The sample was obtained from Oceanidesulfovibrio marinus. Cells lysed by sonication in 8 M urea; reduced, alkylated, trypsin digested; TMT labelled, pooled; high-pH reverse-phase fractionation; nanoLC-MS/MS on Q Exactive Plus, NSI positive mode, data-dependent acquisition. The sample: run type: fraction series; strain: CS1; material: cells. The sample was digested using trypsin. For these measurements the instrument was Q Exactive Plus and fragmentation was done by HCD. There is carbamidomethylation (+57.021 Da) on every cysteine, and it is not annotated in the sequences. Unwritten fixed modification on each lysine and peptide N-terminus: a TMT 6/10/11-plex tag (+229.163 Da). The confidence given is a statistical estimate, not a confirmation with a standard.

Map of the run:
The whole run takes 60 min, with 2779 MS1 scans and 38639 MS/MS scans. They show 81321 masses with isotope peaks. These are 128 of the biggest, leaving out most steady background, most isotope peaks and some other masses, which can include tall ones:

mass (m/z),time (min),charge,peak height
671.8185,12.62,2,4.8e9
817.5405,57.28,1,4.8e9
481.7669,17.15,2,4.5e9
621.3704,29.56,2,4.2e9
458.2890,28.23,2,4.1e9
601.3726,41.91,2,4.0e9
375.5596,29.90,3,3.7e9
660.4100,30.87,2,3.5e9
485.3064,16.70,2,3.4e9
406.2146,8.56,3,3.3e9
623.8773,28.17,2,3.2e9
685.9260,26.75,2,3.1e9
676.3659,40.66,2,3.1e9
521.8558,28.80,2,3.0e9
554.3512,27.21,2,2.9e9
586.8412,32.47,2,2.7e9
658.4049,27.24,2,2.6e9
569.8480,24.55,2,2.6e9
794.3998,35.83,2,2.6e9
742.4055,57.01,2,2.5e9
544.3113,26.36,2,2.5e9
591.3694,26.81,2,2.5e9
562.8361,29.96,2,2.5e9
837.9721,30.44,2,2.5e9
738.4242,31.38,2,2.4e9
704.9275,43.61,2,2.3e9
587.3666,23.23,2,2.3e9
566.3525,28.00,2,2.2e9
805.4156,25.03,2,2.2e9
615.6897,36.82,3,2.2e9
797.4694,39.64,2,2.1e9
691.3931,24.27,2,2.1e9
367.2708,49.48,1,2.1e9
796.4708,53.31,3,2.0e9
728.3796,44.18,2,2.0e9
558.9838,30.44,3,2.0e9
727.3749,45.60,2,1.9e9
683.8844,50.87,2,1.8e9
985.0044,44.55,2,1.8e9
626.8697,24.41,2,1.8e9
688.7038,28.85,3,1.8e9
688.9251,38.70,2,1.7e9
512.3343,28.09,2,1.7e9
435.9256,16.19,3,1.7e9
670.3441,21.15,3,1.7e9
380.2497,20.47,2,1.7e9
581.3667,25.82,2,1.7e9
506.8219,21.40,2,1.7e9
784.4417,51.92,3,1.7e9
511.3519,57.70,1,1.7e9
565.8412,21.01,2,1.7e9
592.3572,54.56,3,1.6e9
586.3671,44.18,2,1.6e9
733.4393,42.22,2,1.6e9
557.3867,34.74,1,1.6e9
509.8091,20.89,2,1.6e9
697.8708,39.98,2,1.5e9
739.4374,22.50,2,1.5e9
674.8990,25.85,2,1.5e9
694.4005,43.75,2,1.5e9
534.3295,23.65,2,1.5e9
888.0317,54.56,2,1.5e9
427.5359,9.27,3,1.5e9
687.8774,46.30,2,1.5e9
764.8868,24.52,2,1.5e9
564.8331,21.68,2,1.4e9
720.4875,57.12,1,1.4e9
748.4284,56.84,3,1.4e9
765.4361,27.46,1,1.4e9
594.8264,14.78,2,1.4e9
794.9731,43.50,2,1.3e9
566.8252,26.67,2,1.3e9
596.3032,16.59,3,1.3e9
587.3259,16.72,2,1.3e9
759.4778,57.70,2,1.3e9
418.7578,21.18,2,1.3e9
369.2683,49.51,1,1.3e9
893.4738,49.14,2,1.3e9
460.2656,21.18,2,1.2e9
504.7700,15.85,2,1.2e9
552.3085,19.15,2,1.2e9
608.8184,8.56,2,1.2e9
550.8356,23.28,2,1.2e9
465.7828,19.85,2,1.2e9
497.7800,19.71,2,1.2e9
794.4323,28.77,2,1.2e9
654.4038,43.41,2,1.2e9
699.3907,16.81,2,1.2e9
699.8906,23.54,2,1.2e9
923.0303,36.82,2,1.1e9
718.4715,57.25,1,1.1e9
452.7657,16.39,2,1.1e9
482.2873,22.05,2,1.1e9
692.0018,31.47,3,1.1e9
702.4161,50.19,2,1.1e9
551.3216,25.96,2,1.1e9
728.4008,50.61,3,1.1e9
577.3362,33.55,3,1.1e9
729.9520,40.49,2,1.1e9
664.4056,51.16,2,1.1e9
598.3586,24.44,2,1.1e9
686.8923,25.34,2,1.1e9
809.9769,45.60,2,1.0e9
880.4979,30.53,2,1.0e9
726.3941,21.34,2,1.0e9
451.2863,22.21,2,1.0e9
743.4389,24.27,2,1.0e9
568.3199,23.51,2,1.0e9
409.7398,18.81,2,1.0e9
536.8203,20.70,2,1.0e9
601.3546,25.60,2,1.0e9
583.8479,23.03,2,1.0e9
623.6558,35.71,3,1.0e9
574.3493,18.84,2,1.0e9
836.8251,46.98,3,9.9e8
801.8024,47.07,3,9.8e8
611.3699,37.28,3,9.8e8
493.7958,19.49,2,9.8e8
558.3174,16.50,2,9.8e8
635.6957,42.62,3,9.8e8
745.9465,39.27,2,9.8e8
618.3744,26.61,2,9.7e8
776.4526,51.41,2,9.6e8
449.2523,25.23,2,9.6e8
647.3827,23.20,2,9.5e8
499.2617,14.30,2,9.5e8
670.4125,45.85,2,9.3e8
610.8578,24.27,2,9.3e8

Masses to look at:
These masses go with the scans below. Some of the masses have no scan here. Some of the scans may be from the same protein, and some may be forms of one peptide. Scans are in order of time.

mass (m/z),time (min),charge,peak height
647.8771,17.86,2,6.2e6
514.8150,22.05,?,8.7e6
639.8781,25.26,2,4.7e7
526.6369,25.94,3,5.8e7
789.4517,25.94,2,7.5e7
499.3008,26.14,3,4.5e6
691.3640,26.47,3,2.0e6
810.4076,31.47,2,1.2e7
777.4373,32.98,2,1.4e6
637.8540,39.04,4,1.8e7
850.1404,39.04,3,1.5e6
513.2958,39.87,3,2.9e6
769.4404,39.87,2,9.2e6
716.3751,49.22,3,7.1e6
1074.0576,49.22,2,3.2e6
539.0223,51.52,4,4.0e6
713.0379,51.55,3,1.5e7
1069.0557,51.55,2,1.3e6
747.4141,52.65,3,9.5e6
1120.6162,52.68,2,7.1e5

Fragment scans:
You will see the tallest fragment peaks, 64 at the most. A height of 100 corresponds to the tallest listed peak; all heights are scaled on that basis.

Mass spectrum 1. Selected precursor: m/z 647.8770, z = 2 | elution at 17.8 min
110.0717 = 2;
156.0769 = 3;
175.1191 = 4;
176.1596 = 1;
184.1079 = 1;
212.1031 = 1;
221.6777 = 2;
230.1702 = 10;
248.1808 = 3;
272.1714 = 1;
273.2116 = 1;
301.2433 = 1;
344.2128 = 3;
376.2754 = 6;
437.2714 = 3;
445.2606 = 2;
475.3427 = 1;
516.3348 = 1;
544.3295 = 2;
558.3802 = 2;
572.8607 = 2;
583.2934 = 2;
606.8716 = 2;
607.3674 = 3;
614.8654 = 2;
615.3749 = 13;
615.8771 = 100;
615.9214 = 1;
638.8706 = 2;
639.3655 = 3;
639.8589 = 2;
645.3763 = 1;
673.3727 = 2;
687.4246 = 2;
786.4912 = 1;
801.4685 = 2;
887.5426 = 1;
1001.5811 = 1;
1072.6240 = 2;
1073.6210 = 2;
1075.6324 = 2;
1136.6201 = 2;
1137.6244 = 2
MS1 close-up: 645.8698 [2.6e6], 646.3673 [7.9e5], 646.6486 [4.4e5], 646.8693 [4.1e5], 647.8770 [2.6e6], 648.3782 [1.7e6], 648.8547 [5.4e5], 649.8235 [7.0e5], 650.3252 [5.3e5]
Top candidate: NTVEM(ox)VK, probability 90%
From: diguanylate cyclase (DQK91_20835, A0A6P1ZAX4)
Labelled peaks:
m/z 376.28: y1
m/z 475.34: y2
m/z 344.21: b1
m/z 445.26: b2
m/z 544.33: b3
m/z 673.37: b4
m/z 558.38: y3-CH4SO
m/z 687.42: y4-CH4SO
m/z 786.49: y5-CH4SO
m/z 887.54: y6-CH4SO
m/z 516.33: a3
m/z 645.38: a4
m/z 615.88: precursor-CH4SO++
m/z 638.87: precursor-H2O++
m/z 639.37: precursor-NH3++
m/z 230.17: intact tag

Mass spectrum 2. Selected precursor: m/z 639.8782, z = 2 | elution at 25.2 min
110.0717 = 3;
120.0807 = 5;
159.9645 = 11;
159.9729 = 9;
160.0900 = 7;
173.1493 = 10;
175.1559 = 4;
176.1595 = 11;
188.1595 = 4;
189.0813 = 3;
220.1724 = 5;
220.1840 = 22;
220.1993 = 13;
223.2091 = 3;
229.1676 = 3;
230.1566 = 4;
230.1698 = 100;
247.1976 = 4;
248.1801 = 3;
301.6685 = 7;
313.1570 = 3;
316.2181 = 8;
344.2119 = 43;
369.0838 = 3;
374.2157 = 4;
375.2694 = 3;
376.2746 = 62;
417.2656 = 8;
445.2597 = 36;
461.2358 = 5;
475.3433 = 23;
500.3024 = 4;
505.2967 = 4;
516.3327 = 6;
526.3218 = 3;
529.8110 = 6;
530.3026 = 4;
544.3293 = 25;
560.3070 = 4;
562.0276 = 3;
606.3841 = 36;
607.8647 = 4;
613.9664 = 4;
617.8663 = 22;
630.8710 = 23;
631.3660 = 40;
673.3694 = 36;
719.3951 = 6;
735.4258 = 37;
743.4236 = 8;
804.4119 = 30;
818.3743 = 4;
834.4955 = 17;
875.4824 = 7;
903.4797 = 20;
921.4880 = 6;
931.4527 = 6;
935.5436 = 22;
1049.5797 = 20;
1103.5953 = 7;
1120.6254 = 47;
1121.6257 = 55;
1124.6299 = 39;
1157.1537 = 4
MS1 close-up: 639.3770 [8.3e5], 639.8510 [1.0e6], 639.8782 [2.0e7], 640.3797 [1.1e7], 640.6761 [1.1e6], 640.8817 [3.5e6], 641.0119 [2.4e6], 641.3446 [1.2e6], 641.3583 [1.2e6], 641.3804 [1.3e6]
Compared with scan 1, this peptide measures about 16.00 Da lighter. Recurring here: scan 1's b1, b2, b3, b4, y1 and y2.
Top candidate: NTVEMVK, probability 99%
From: diguanylate cyclase (DQK91_20835, A0A6P1ZAX4)
Labelled peaks:
m/z 376.27: y1
m/z 475.34: y2
m/z 606.38: y3
m/z 735.43: y4
m/z 834.50: y5
m/z 935.54: y6
m/z 344.21: b1
m/z 445.26: b2
m/z 544.33: b3
m/z 673.37: b4
m/z 804.41: b5
m/z 903.48: b6
m/z 526.32: b3-H2O
m/z 316.22: a1
m/z 417.27: a2
m/z 516.33: a3
m/z 875.48: a6
m/z 630.87: precursor-H2O++
m/z 631.37: precursor-NH3++
m/z 230.17: intact tag

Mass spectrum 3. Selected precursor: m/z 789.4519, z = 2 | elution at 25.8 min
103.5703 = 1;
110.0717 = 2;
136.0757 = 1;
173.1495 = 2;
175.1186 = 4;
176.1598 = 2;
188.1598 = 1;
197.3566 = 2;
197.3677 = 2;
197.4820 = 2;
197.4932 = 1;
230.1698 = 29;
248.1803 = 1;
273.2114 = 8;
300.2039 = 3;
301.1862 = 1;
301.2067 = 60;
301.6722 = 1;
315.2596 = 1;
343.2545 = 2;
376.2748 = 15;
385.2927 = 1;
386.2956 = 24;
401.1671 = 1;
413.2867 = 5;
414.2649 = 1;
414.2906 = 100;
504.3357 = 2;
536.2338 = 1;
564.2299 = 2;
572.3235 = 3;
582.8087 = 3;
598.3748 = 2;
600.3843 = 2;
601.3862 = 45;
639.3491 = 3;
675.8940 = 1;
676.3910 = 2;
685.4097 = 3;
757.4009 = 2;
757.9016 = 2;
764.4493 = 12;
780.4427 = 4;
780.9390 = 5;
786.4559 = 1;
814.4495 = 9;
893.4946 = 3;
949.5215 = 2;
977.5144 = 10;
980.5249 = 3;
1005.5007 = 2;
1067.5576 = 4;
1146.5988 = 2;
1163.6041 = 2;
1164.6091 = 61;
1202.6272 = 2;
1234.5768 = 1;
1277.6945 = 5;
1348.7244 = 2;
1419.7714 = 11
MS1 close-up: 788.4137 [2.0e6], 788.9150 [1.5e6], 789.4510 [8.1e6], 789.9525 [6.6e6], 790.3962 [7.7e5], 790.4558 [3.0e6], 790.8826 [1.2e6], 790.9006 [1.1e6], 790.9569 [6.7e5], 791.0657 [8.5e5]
Top candidate: AIPSSEYPQK, probability 99%
From: dTDP-4-dehydrorhamnose reductase (rfbD, A0A6P1ZIN2)
Labelled peaks:
m/z 376.27: y1
m/z 504.34: y2
m/z 601.39: y3
m/z 764.45: y4
m/z 893.49: y5
m/z 980.52: y6
m/z 1067.56: y7
m/z 1164.61: y8
m/z 582.81: y8++
m/z 1277.69: y9
m/z 639.35: y9++
m/z 301.21: b1
m/z 414.29: b2
m/z 598.37: b4
m/z 685.41: b5
m/z 814.45: b6
m/z 977.51: b7
m/z 1202.63: b9
m/z 1146.60: y8-H2O
m/z 273.21: a1
m/z 386.30: a2
m/z 786.46: a6
m/z 949.52: a7
m/z 780.44: precursor-H2O++
m/z 780.94: precursor-NH3++
m/z 401.17: internal PSSE
m/z 564.23: internal PSSEY
m/z 136.08: immonium Y
m/z 230.17: intact tag

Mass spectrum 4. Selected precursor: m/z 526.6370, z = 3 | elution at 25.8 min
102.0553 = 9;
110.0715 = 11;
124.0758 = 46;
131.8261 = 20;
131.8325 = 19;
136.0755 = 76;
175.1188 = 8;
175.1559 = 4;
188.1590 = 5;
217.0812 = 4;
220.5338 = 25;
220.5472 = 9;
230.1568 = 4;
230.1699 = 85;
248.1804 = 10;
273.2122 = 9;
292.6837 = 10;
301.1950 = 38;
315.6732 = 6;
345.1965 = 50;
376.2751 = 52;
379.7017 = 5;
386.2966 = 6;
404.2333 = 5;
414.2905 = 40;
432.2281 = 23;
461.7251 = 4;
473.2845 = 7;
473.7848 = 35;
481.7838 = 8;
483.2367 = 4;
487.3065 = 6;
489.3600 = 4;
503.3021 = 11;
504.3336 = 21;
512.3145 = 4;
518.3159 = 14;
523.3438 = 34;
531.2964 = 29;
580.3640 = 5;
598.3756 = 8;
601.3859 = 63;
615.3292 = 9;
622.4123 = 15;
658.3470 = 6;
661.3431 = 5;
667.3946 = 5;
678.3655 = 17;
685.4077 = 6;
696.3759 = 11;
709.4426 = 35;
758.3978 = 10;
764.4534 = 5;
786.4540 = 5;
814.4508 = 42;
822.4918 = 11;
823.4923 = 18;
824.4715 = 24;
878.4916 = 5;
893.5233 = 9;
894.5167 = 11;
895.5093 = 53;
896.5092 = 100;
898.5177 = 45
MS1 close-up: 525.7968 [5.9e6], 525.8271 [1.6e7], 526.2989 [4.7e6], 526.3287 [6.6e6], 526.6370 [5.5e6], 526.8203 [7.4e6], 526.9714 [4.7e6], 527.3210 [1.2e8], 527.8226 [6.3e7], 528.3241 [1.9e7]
The same neutral mass as scan 3, at another charge and at about the same time. Shared peaks include scan 3's b2, b4, b5, b6, y1, y2, y3 and y4.
Top candidate: AIPSSEYPQK, probability 99%
From: dTDP-4-dehydrorhamnose reductase (rfbD, A0A6P1ZIN2)
Labelled peaks:
m/z 376.28: y1
m/z 504.33: y2
m/z 601.39: y3
m/z 301.20: y3++
m/z 764.45: y4
m/z 414.29: b2
m/z 598.38: b4
m/z 685.41: b5
m/z 814.45: b6
m/z 487.31: y2-NH3
m/z 292.68: y3-NH3++
m/z 580.36: b4-H2O
m/z 667.39: b5-H2O
m/z 273.21: a1
m/z 386.30: a2
m/z 786.45: a6
m/z 102.06: immonium E
m/z 136.08: immonium Y
m/z 230.17: intact tag

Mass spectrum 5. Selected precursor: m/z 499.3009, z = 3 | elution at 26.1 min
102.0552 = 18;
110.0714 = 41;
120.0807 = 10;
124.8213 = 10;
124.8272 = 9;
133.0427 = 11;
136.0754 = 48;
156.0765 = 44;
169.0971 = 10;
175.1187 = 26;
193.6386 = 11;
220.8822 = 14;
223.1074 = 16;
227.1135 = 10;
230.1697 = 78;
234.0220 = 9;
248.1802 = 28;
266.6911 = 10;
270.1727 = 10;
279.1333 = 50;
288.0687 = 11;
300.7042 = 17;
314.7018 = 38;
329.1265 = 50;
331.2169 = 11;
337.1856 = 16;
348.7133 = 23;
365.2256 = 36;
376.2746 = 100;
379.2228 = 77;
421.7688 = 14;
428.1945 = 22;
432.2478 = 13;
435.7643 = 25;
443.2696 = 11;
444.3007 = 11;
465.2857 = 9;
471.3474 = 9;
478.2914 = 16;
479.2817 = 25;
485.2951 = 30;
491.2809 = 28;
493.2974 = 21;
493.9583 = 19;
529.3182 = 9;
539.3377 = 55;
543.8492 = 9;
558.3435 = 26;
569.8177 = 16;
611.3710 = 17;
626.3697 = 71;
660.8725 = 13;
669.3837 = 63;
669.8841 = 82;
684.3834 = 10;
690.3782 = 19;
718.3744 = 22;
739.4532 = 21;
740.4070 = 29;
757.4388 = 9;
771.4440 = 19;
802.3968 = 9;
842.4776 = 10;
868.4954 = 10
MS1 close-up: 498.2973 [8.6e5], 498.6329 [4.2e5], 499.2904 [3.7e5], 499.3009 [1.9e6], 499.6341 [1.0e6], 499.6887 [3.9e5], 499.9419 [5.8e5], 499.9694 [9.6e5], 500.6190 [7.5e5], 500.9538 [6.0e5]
Top candidate: RLEELSYK, probability 99%
From: diguanylate cyclase (DQK91_20835, A0A6P1ZAX4)
Labelled peaks:
m/z 376.27: y1
m/z 539.34: y2
m/z 270.17: y2++
m/z 626.37: y3
m/z 739.45: y4
m/z 868.50: y5
m/z 193.64: b1++
m/z 314.70: b3++
m/z 757.44: b4
m/z 379.22: b4++
m/z 435.76: b5++
m/z 479.28: b6++
m/z 611.37: b3-NH3
m/z 740.41: b4-NH3
m/z 493.30: precursor-H2O+++
m/z 102.06: immonium E
m/z 136.08: immonium Y
m/z 230.17: intact tag

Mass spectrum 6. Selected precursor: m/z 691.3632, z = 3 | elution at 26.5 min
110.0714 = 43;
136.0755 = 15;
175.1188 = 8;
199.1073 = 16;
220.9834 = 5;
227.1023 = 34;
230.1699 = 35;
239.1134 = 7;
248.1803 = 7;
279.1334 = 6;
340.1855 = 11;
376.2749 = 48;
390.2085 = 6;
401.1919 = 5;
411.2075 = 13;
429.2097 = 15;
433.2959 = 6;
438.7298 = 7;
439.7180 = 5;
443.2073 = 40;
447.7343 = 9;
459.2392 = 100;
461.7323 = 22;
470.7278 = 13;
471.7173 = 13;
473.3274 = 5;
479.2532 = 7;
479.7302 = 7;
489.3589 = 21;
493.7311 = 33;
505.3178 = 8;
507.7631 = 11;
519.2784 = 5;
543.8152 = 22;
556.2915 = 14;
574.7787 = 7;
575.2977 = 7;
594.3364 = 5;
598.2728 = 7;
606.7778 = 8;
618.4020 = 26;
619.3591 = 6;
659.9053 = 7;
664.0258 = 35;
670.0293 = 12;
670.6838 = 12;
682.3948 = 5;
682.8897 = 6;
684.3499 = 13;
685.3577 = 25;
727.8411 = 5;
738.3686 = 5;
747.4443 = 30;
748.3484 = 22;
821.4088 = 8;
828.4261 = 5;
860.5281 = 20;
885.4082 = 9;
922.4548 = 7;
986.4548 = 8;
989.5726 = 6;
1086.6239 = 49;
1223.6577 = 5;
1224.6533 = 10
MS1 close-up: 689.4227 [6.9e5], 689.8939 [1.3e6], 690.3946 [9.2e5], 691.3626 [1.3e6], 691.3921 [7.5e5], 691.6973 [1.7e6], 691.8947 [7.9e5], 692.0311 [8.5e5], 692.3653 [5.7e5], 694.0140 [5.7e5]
Top candidate: M(ox)NAGEHTPEIEELK, probability 99%
From: diguanylate cyclase (DQK91_20835, A0A6P1ZAX4)
Labelled peaks:
m/z 376.27: y1
m/z 489.36: y2
m/z 618.40: y3
m/z 747.44: y4
m/z 860.53: y5
m/z 989.57: y6
m/z 1086.62: y7
m/z 543.82: y7++
m/z 594.34: y8++
m/z 748.35: b5
m/z 885.41: b6
m/z 443.21: b6++
m/z 986.45: b7
m/z 493.73: b7++
m/z 606.78: b9++
m/z 727.84: b11++
m/z 684.35: b5-CH4SO
m/z 821.41: b6-CH4SO
m/z 922.45: b7-CH4SO
m/z 670.03: precursor-CH4SO+++
m/z 685.36: precursor-H2O+++
m/z 199.11: internal TP
m/z 227.10: internal PE
m/z 239.11: internal HT
m/z 340.19: internal PEI
m/z 598.27: internal PEIEE
m/z 110.07: immonium H
m/z 230.17: intact tag

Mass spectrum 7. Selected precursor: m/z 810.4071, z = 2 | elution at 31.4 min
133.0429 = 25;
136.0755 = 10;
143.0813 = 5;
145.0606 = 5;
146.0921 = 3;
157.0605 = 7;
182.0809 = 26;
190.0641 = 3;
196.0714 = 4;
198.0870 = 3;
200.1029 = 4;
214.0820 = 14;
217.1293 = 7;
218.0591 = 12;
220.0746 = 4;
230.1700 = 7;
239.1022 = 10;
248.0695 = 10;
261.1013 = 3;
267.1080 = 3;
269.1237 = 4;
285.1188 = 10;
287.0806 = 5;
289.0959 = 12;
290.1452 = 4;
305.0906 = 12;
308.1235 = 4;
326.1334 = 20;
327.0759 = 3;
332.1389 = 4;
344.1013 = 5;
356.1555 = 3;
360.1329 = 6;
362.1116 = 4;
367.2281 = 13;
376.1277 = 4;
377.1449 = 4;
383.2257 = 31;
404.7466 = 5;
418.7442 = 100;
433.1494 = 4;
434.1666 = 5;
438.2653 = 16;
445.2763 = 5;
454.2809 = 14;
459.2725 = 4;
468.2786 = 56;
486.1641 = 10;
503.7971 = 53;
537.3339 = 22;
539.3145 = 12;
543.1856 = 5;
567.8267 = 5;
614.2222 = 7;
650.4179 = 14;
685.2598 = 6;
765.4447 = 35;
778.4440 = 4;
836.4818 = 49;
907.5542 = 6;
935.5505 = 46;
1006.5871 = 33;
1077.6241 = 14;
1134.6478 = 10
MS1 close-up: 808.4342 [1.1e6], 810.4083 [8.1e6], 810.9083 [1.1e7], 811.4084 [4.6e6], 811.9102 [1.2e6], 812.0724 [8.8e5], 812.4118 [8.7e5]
Top candidate: HAVLDAVAAGCSGY, probability 99%
From: Response regulator (DQK91_04695, A0A6P1ZK40)
Labelled peaks:
m/z 182.08: y1
m/z 239.10: y2
m/z 326.13: y3
m/z 486.16: y4
m/z 543.19: y5
m/z 614.22: y6
m/z 685.26: y7
m/z 367.23: b1
m/z 438.27: b2
m/z 537.33: b3
m/z 650.42: b4
m/z 765.44: b5
m/z 836.48: b6
m/z 935.55: b7
m/z 468.28: b7++
m/z 1006.59: b8
m/z 503.80: b8++
m/z 1077.62: b9
m/z 539.31: b9++
m/z 1134.65: b10
m/z 567.83: b10++
m/z 308.12: y3-H2O
m/z 459.27: b7-H2O++
m/z 907.55: a7
m/z 143.08: internal AA
m/z 145.06: internal SG
m/z 190.06: internal GC-CO
m/z 200.10: internal AAG
m/z 218.06: internal GC
m/z 220.07: internal CS-CO
m/z 248.07: internal CS
m/z 287.08: internal GCS-H2O
m/z 289.10: internal AGC
m/z 305.09: internal GCS
m/z 360.13: internal AAGC
m/z 362.11: internal GCSG
m/z 376.13: internal AGCS
m/z 133.04: immonium C(cam)
m/z 136.08: immonium Y
m/z 230.17: intact tag

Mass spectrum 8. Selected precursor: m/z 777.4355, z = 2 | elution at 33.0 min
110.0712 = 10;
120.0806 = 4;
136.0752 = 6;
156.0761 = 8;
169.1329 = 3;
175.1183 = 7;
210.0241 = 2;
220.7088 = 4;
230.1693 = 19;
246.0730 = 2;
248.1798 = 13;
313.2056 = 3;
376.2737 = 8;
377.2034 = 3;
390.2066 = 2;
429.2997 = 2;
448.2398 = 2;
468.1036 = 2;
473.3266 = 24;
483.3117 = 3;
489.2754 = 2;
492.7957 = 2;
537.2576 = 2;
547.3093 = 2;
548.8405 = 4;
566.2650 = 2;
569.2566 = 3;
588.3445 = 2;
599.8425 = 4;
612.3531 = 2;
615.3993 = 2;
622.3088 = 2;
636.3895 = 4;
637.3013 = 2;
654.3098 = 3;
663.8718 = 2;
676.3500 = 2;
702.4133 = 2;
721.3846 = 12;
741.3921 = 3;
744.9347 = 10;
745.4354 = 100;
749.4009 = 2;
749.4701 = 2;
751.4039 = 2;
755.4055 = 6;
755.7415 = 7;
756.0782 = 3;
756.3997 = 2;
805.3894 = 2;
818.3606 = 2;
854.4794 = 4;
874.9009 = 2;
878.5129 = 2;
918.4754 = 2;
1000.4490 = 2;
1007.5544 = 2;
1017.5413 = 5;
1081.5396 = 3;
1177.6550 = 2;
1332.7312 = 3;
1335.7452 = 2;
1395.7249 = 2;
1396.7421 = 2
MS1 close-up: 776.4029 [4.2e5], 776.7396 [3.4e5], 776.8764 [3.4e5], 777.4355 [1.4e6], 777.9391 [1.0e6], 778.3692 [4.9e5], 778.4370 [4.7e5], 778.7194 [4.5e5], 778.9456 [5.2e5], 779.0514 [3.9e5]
Top candidate: M(ox)AVEELYPK, probability 99%
From: diguanylate cyclase (DQK91_20835, A0A6P1ZAX4)
Labelled peaks:
m/z 376.27: y1
m/z 473.33: y2
m/z 636.39: y3
m/z 749.47: y4
m/z 878.51: y5
m/z 1007.55: y6
m/z 1177.66: y8
m/z 377.20: b1
m/z 448.24: b2
m/z 547.31: b3
m/z 676.35: b4
m/z 805.39: b5
m/z 918.48: b6
m/z 1081.54: b7
m/z 483.31: b3-CH4SO
m/z 612.35: b4-CH4SO
m/z 741.39: b5-CH4SO
m/z 854.48: b6-CH4SO
m/z 1017.54: b7-CH4SO
m/z 745.44: precursor-CH4SO++
m/z 136.08: immonium Y
m/z 230.17: intact tag

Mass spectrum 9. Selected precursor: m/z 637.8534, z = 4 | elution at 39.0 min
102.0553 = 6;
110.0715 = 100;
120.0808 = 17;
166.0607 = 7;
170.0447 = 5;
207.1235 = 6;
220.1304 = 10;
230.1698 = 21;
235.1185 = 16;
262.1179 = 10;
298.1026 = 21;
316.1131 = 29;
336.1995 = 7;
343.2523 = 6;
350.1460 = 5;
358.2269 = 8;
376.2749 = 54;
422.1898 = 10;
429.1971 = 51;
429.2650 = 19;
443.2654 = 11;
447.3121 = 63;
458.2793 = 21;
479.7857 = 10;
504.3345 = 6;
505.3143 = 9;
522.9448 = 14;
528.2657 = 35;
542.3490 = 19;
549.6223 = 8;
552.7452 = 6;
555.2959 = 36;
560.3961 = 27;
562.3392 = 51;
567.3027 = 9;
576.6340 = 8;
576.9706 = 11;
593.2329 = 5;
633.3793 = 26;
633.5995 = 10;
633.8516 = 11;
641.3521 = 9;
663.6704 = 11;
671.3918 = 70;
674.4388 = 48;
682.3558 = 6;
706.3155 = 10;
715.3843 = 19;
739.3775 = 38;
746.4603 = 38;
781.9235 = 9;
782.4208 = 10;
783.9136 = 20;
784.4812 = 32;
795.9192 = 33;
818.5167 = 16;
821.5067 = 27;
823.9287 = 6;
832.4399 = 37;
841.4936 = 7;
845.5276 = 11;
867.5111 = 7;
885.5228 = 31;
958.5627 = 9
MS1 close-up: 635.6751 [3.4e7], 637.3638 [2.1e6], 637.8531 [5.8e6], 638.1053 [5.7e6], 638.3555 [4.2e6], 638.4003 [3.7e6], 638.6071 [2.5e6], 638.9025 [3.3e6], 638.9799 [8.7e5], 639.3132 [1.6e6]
Top candidate: QALELTPHDENIHFNLAK, probability 99%
From: Response regulator (DQK91_04695, A0A6P1ZK40)
Labelled peaks:
m/z 376.27: y1
m/z 447.31: y2
m/z 560.40: y3
m/z 674.44: y4
m/z 821.51: y5
m/z 958.56: y6
m/z 479.79: y6++
m/z 715.38: y10++
m/z 783.91: y11++
m/z 522.94: y11+++
m/z 832.44: y12++
m/z 555.30: y12+++
m/z 358.23: b1
m/z 429.27: b2
m/z 542.35: b3
m/z 671.39: b4
m/z 784.48: b5
m/z 885.52: b6
m/z 682.36: b10++
m/z 739.38: b11++
m/z 795.92: b12++
m/z 576.63: b13+++
m/z 663.67: b15+++
m/z 823.93: y12-NH3++
m/z 867.51: b6-H2O
m/z 633.60: precursor-NH3++++
m/z 207.12: internal PH-CO
m/z 235.12: internal PH
m/z 262.12: internal FN
m/z 350.15: internal PHD
m/z 593.23: internal PHDEN
m/z 706.32: internal PHDENI
m/z 102.06: immonium E
m/z 110.07: immonium H
m/z 120.08: immonium F
m/z 230.17: intact tag
m/z 576.97: b13+++ iso1
m/z 633.85: precursor-NH3++++ iso1

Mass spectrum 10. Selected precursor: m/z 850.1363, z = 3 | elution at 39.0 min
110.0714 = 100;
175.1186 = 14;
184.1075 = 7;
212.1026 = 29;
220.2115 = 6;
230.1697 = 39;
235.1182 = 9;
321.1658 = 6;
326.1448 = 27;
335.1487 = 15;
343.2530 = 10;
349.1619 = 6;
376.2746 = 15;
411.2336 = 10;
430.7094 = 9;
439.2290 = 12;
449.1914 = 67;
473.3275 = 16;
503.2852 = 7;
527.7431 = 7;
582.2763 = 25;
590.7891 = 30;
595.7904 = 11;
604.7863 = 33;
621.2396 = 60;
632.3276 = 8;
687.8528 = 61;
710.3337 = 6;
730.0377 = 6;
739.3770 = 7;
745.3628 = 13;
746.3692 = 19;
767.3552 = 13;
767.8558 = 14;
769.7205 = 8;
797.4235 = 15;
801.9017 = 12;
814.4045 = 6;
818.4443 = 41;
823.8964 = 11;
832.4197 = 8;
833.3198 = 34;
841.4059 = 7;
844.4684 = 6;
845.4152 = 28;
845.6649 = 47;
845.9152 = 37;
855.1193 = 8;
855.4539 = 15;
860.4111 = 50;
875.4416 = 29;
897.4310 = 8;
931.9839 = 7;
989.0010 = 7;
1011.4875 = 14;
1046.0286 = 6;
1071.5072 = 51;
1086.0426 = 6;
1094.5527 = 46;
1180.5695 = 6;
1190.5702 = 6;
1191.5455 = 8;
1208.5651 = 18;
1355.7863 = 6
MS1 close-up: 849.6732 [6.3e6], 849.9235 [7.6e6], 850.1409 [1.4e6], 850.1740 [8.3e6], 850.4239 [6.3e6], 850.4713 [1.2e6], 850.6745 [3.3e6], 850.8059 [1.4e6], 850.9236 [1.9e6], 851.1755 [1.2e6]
Top candidate: QALELTPHDENIHFNLAK, probability 60%; alternatively LEHRLVPAGHM(ox)MVANRLMAR via the M+1 peak, probability 5%
From: Response regulator (DQK91_04695, A0A6P1ZK40), if the peptide is right
Labelled peaks (top candidate):
m/z 376.27: y1
m/z 739.38: b11++
m/z 855.45: b13-H2O++
m/z 844.47: precursor-NH3+++
m/z 110.07: immonium H
m/z 230.17: intact tag
Likely interfering peptide: LCENNPNHPNNIFIDAIKPDGDNCR (4+), giving y1 175.12, y2 335.15, y3 449.19, b2 503.29, y5 621.24, b3 632.33, b4 746.37, y7 833.32, b5 860.41, b7 1071.51, b8 1208.57

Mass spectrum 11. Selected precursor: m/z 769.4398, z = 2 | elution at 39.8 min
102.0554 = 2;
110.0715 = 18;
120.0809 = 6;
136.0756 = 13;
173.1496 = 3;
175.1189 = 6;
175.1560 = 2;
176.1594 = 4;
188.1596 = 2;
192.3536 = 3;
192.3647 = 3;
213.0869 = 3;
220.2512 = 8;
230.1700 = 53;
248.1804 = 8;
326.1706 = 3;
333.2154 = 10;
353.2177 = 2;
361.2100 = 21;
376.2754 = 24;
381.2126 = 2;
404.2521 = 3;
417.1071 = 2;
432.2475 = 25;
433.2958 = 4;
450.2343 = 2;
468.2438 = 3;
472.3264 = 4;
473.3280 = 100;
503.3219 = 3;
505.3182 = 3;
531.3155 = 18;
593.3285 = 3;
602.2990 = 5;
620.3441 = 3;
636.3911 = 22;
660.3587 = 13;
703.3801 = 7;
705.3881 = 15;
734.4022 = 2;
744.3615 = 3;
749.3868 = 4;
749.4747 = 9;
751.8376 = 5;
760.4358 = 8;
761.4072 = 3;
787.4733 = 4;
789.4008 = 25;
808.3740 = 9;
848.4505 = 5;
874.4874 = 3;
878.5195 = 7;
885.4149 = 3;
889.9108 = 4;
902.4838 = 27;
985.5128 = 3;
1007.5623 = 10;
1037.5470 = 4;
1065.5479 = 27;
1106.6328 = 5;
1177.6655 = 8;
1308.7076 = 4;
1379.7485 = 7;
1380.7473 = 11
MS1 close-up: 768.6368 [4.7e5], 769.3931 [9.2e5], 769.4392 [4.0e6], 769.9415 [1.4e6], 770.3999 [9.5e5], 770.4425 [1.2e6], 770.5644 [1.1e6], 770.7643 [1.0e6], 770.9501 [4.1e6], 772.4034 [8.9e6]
Compared with scan 8, this peptide measures about 15.99 Da lighter. The peaks in common include that scan's y1, y2, y3, y4, y5, y6 and y8. Shifted by that mass: that scan's b1 to 361.21, b2 to 432.25, b3 to 531.32, b4 to 660.36, b5 to 789.40.
Top candidate: MAVEELYPK, probability 99%
From: diguanylate cyclase (DQK91_20835, A0A6P1ZAX4)
Labelled peaks:
m/z 376.28: y1
m/z 473.33: y2
m/z 636.39: y3
m/z 749.47: y4
m/z 878.52: y5
m/z 1007.56: y6
m/z 1106.63: y7
m/z 1177.67: y8
m/z 361.21: b1
m/z 432.25: b2
m/z 531.32: b3
m/z 660.36: b4
m/z 789.40: b5
m/z 902.48: b6
m/z 1065.55: b7
m/z 333.22: a1
m/z 404.25: a2
m/z 503.32: a3
m/z 761.41: a5
m/z 874.49: a6
m/z 1037.55: a7
m/z 760.44: precursor-H2O++
m/z 102.06: immonium E
m/z 136.08: immonium Y
m/z 230.17: intact tag

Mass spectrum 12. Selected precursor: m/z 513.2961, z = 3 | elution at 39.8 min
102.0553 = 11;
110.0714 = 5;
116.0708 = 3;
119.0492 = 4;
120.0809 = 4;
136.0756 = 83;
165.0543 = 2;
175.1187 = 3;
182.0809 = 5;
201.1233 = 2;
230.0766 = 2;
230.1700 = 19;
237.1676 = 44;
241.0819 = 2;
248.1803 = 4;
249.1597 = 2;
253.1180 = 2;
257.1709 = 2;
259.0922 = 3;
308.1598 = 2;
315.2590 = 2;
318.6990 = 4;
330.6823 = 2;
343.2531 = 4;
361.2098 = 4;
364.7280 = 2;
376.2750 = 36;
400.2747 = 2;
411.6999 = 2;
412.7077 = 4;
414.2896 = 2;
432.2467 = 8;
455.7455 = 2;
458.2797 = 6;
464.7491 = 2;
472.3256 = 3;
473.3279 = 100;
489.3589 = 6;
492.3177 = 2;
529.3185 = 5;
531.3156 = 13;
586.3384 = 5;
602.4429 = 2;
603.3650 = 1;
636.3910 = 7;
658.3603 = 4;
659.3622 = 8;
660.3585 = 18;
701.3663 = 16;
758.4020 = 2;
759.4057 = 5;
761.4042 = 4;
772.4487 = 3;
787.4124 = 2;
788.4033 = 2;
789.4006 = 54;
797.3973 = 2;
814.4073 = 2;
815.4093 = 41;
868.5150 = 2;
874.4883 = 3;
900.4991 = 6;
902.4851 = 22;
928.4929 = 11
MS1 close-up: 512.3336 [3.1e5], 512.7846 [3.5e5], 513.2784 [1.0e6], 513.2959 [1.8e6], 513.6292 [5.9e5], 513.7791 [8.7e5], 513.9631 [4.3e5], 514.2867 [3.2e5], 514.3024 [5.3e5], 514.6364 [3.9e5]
Same neutral mass as scan 11, in a different charge state and at about the same time. The peaks in common include scan 11's b2, b3, b4, b5, b6, y1, y2 and y3.
Top candidate: MAVEELYPK, probability 99%
From: diguanylate cyclase (DQK91_20835, A0A6P1ZAX4)
Labelled peaks:
m/z 376.28: y1
m/z 473.33: y2
m/z 237.17: y2++
m/z 636.39: y3
m/z 318.70: y3++
m/z 361.21: b1
m/z 432.25: b2
m/z 531.32: b3
m/z 660.36: b4
m/z 789.40: b5
m/z 902.49: b6
m/z 761.40: a5
m/z 874.49: a6
m/z 241.08: internal EE-H2O
m/z 259.09: internal EE
m/z 102.06: immonium E
m/z 136.08: immonium Y
m/z 230.17: intact tag

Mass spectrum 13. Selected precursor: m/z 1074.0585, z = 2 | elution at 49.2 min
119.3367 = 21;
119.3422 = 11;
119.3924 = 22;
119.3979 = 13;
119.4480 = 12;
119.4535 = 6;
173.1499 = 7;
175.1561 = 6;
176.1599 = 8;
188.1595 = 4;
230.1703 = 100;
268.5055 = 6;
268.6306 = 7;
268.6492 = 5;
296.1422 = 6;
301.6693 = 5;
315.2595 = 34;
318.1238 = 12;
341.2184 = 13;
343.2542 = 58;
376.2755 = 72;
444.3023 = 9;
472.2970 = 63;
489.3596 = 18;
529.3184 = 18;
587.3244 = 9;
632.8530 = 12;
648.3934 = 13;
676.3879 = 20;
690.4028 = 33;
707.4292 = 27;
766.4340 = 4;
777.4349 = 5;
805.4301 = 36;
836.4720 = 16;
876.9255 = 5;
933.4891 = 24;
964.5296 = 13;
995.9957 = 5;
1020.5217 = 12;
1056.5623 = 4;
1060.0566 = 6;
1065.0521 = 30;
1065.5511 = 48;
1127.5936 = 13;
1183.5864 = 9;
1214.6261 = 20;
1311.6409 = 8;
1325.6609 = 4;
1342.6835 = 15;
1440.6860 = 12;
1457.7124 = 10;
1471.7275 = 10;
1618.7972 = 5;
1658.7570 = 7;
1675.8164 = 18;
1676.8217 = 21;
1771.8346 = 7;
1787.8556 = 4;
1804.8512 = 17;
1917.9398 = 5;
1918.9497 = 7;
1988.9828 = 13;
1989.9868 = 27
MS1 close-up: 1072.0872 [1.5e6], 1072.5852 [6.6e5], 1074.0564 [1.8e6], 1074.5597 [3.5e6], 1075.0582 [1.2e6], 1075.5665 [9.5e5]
Top candidate: IEGFEQSYQEW(diox)LK, probability 90%
From: DNA-directed RNA polymerase subunit alpha (rpoA, A0A6P1ZEJ3)
Labelled peaks:
m/z 376.28: y1
m/z 489.36: y2
m/z 707.43: y3
m/z 836.47: y4
m/z 964.53: y5
m/z 1127.59: y6
m/z 1214.63: y7
m/z 1342.68: y8
m/z 1471.73: y9
m/z 1618.80: y10
m/z 1675.82: y11
m/z 1804.85: y12
m/z 343.25: b1
m/z 472.30: b2
m/z 529.32: b3
m/z 676.39: b4
m/z 805.43: b5
m/z 933.49: b6
m/z 1020.52: b7
m/z 1183.59: b8
m/z 1311.64: b9
m/z 1440.69: b10
m/z 1658.76: b11
m/z 1771.83: b12
m/z 690.40: y3-NH3
m/z 1325.66: y8-NH3
m/z 315.26: a1
m/z 444.30: a2
m/z 648.39: a4
m/z 777.43: a5
m/z 1065.05: precursor-H2O++
m/z 1065.55: precursor-NH3++
m/z 230.17: intact tag
m/z 1676.82: y11 iso1

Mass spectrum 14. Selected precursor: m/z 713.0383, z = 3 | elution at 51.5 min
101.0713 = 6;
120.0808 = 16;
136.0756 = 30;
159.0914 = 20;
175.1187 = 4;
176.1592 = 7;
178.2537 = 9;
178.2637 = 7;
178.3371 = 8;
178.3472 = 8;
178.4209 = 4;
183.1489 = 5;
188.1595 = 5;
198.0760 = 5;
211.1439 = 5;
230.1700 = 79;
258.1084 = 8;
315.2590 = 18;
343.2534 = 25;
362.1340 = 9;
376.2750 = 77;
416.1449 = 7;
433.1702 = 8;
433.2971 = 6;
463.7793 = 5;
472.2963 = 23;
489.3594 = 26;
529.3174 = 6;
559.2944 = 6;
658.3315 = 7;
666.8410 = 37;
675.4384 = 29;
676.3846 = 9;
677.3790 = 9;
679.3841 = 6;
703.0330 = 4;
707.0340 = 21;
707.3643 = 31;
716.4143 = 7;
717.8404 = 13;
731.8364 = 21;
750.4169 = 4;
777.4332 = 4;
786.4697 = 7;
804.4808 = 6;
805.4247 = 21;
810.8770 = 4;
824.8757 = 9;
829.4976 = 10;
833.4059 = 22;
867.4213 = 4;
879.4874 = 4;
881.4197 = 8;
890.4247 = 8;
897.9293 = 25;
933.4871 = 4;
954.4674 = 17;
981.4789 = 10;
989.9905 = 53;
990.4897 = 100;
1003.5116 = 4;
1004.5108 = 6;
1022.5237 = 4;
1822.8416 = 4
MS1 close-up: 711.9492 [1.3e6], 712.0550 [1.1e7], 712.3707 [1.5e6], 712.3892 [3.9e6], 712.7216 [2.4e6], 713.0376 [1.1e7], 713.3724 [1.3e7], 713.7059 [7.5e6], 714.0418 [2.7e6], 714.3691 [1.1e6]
Compared with scan 13, this peptide measures about 10.01 Da lighter. The peaks in common include scan 13's b1, b2, b3, b4, b5, b6, y1 and y2.
Top candidate: IEGFEQSYQEWLK, carrying a sodium ion in place of a proton (+21.982 Da) at an undetermined site, probability 90%
From: DNA-directed RNA polymerase subunit alpha (rpoA, A0A6P1ZEJ3)
Labelled peaks:
m/z 376.28: y1
m/z 489.36: y2
m/z 675.44: y3
m/z 559.29: y6++
m/z 666.84: y8++
m/z 833.41: y11++
m/z 897.93: y12++
m/z 343.25: b1
m/z 472.30: b2
m/z 529.32: b3
m/z 676.38: b4
m/z 805.42: b5
m/z 933.49: b6
m/z 658.33: y8-NH3++
m/z 315.26: a1
m/z 777.43: a5
m/z 707.03: precursor-H2O+++
m/z 707.36: precursor-NH3+++
m/z 258.11: internal EQ
m/z 101.07: immonium Q
m/z 120.08: immonium F
m/z 136.08: immonium Y
m/z 159.09: immonium W
m/z 230.17: intact tag

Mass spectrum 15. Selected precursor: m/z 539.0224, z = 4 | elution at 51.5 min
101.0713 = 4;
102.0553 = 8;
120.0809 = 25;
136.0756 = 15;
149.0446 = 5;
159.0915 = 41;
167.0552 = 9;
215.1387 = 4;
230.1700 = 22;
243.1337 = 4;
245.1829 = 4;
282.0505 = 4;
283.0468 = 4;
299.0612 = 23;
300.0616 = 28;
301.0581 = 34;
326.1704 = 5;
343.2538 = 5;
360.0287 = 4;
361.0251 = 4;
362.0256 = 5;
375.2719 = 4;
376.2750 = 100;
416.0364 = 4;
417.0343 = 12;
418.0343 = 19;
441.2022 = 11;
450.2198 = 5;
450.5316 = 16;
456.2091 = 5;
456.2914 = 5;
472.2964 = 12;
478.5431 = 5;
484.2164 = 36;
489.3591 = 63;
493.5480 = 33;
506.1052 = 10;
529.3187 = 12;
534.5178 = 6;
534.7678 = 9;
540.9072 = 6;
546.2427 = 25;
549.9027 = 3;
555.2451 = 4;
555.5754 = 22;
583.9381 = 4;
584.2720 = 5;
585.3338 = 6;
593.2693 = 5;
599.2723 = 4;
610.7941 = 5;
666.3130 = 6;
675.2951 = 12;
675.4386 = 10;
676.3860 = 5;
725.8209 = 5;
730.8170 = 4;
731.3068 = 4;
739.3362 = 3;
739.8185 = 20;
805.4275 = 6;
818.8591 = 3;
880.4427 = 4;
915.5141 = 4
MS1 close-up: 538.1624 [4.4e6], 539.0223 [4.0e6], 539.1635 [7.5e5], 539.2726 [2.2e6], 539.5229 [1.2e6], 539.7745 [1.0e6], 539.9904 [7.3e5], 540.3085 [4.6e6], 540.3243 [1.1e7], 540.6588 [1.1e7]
Relative to scan 13, this peptide measures about 5.96 Da heavier. Recurring here: that scan's b1, b2, b3, b4, b5, y1 and y2.
Top candidate: IEGFEQSYQEWLK + a calcium ion in place of two protons (+37.947 Da) (site open), probability 90%
From: DNA-directed RNA polymerase subunit alpha (rpoA, A0A6P1ZEJ3)
Labelled peaks:
m/z 376.28: y1
m/z 489.36: y2
m/z 245.18: y2++
m/z 675.44: y3
m/z 610.79: y7++
m/z 343.25: b1
m/z 472.30: b2
m/z 529.32: b3
m/z 676.39: b4
m/z 805.43: b5
m/z 666.31: y8-NH3++
m/z 534.52: precursor-H2O++++
m/z 534.77: precursor-NH3++++
m/z 101.07: immonium Q
m/z 102.06: immonium E
m/z 120.08: immonium F
m/z 136.08: immonium Y
m/z 159.09: immonium W
m/z 230.17: intact tag

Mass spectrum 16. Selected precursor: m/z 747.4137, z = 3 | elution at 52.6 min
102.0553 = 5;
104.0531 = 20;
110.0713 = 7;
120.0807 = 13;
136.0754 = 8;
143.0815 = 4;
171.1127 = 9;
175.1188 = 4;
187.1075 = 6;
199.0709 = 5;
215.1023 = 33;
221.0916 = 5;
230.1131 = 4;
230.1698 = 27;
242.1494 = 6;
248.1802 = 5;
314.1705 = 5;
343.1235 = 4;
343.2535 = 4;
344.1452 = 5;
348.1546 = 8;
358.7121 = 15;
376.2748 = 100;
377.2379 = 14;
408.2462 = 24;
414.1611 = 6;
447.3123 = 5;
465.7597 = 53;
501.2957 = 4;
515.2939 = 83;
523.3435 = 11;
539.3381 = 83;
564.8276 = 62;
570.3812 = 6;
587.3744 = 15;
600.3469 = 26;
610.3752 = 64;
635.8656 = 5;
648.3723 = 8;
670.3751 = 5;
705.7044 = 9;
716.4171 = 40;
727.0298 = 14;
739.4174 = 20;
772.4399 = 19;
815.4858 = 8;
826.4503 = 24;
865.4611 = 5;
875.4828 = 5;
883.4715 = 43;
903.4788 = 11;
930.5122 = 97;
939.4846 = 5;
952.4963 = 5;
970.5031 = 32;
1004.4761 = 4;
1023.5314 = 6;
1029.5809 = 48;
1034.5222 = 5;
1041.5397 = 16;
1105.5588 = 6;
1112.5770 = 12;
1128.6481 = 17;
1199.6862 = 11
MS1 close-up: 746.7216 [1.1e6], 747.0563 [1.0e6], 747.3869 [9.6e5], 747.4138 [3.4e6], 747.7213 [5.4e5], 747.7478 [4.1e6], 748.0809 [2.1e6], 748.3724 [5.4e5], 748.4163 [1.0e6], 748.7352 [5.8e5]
Top candidate: FPLEVDVVAASGSEAYK, probability 99%
From: Response regulator (DQK91_04695, A0A6P1ZK40)
Labelled peaks:
m/z 376.27: y1
m/z 539.34: y2
m/z 610.38: y3
m/z 739.42: y4
m/z 826.45: y5
m/z 883.47: y6
m/z 970.50: y7
m/z 1041.54: y8
m/z 1112.58: y9
m/z 377.24: b1
m/z 587.37: b3
m/z 716.42: b4
m/z 815.49: b5
m/z 930.51: b6
m/z 1029.58: b7
m/z 1128.65: b8
m/z 1199.69: b9
m/z 865.46: y6-H2O
m/z 952.50: y7-H2O
m/z 1023.53: y8-H2O
m/z 143.08: internal AA
m/z 171.11: internal VA
m/z 187.11: internal VD-CO
m/z 215.10: internal VD
m/z 230.11: internal AAS
m/z 242.15: internal VAA
m/z 314.17: internal VDV
m/z 344.15: internal EVD
m/z 102.06: immonium E
m/z 120.08: immonium F
m/z 136.08: immonium Y
m/z 230.17: intact tag

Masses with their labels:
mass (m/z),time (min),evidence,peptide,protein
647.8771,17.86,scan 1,NTVEM(ox)VK,diguanylate cyclase (A0A6P1ZAX4)
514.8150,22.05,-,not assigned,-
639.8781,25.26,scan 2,NTVEMVK,diguanylate cyclase (A0A6P1ZAX4)
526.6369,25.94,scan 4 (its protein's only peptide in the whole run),AIPSSEYPQK,rfbD (rests on one peptide)
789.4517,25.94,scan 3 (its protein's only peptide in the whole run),AIPSSEYPQK,rfbD (rests on one peptide)
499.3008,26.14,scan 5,RLEELSYK,diguanylate cyclase (A0A6P1ZAX4)
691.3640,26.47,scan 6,M(ox)NAGEHTPEIEELK,diguanylate cyclase (A0A6P1ZAX4)
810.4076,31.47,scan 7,HAVLDAVAAGCSGY,Response regulator (A0A6P1ZK40)
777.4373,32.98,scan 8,M(ox)AVEELYPK,diguanylate cyclase (A0A6P1ZAX4)
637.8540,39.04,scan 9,QALELTPHDENIHFNLAK,Response regulator (A0A6P1ZK40)
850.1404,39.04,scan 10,QALELTPHDENIHFNLAK (uncertain),"Response regulator (A0A6P1ZK40), if the peptide is right"
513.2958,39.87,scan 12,MAVEELYPK,diguanylate cyclase (A0A6P1ZAX4)
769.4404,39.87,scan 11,MAVEELYPK,diguanylate cyclase (A0A6P1ZAX4)
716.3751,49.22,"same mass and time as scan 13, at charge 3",IEGFEQSYQEW(diox)LK,rpoA
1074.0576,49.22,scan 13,IEGFEQSYQEW(diox)LK,rpoA
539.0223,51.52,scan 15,IEGFEQSYQEWLK with a calcium ion in place of two protons (+37.947 Da); the site is not settled,rpoA
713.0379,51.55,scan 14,IEGFEQSYQEWLK with a sodium ion in place of a proton (+21.982 Da); the site is not settled,rpoA
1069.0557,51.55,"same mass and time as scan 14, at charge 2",IEGFEQSYQEWLK + a sodium ion in place of a proton (+21.982 Da) (site open),rpoA
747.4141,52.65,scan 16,FPLEVDVVAASGSEAYK,Response regulator (A0A6P1ZK40)
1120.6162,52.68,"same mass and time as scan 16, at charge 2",FPLEVDVVAASGSEAYK,Response regulator (A0A6P1ZK40)

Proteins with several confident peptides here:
- Scans 1, 2, 5, 6, 8, 11 and 12: 4 peptides of diguanylate cyclase (DQK91_20835, A0A6P1ZAX4). These scans cover residues 29-42, 115-122 and 281-296 of its 310 residues.
- Scans 7, 9 and 16: 3 peptides of Response regulator (DQK91_04695, A0A6P1ZK40). These scans cover residues 40-56, 105-118 and 291-308 of its 375 residues. Scan 10 may belong here too.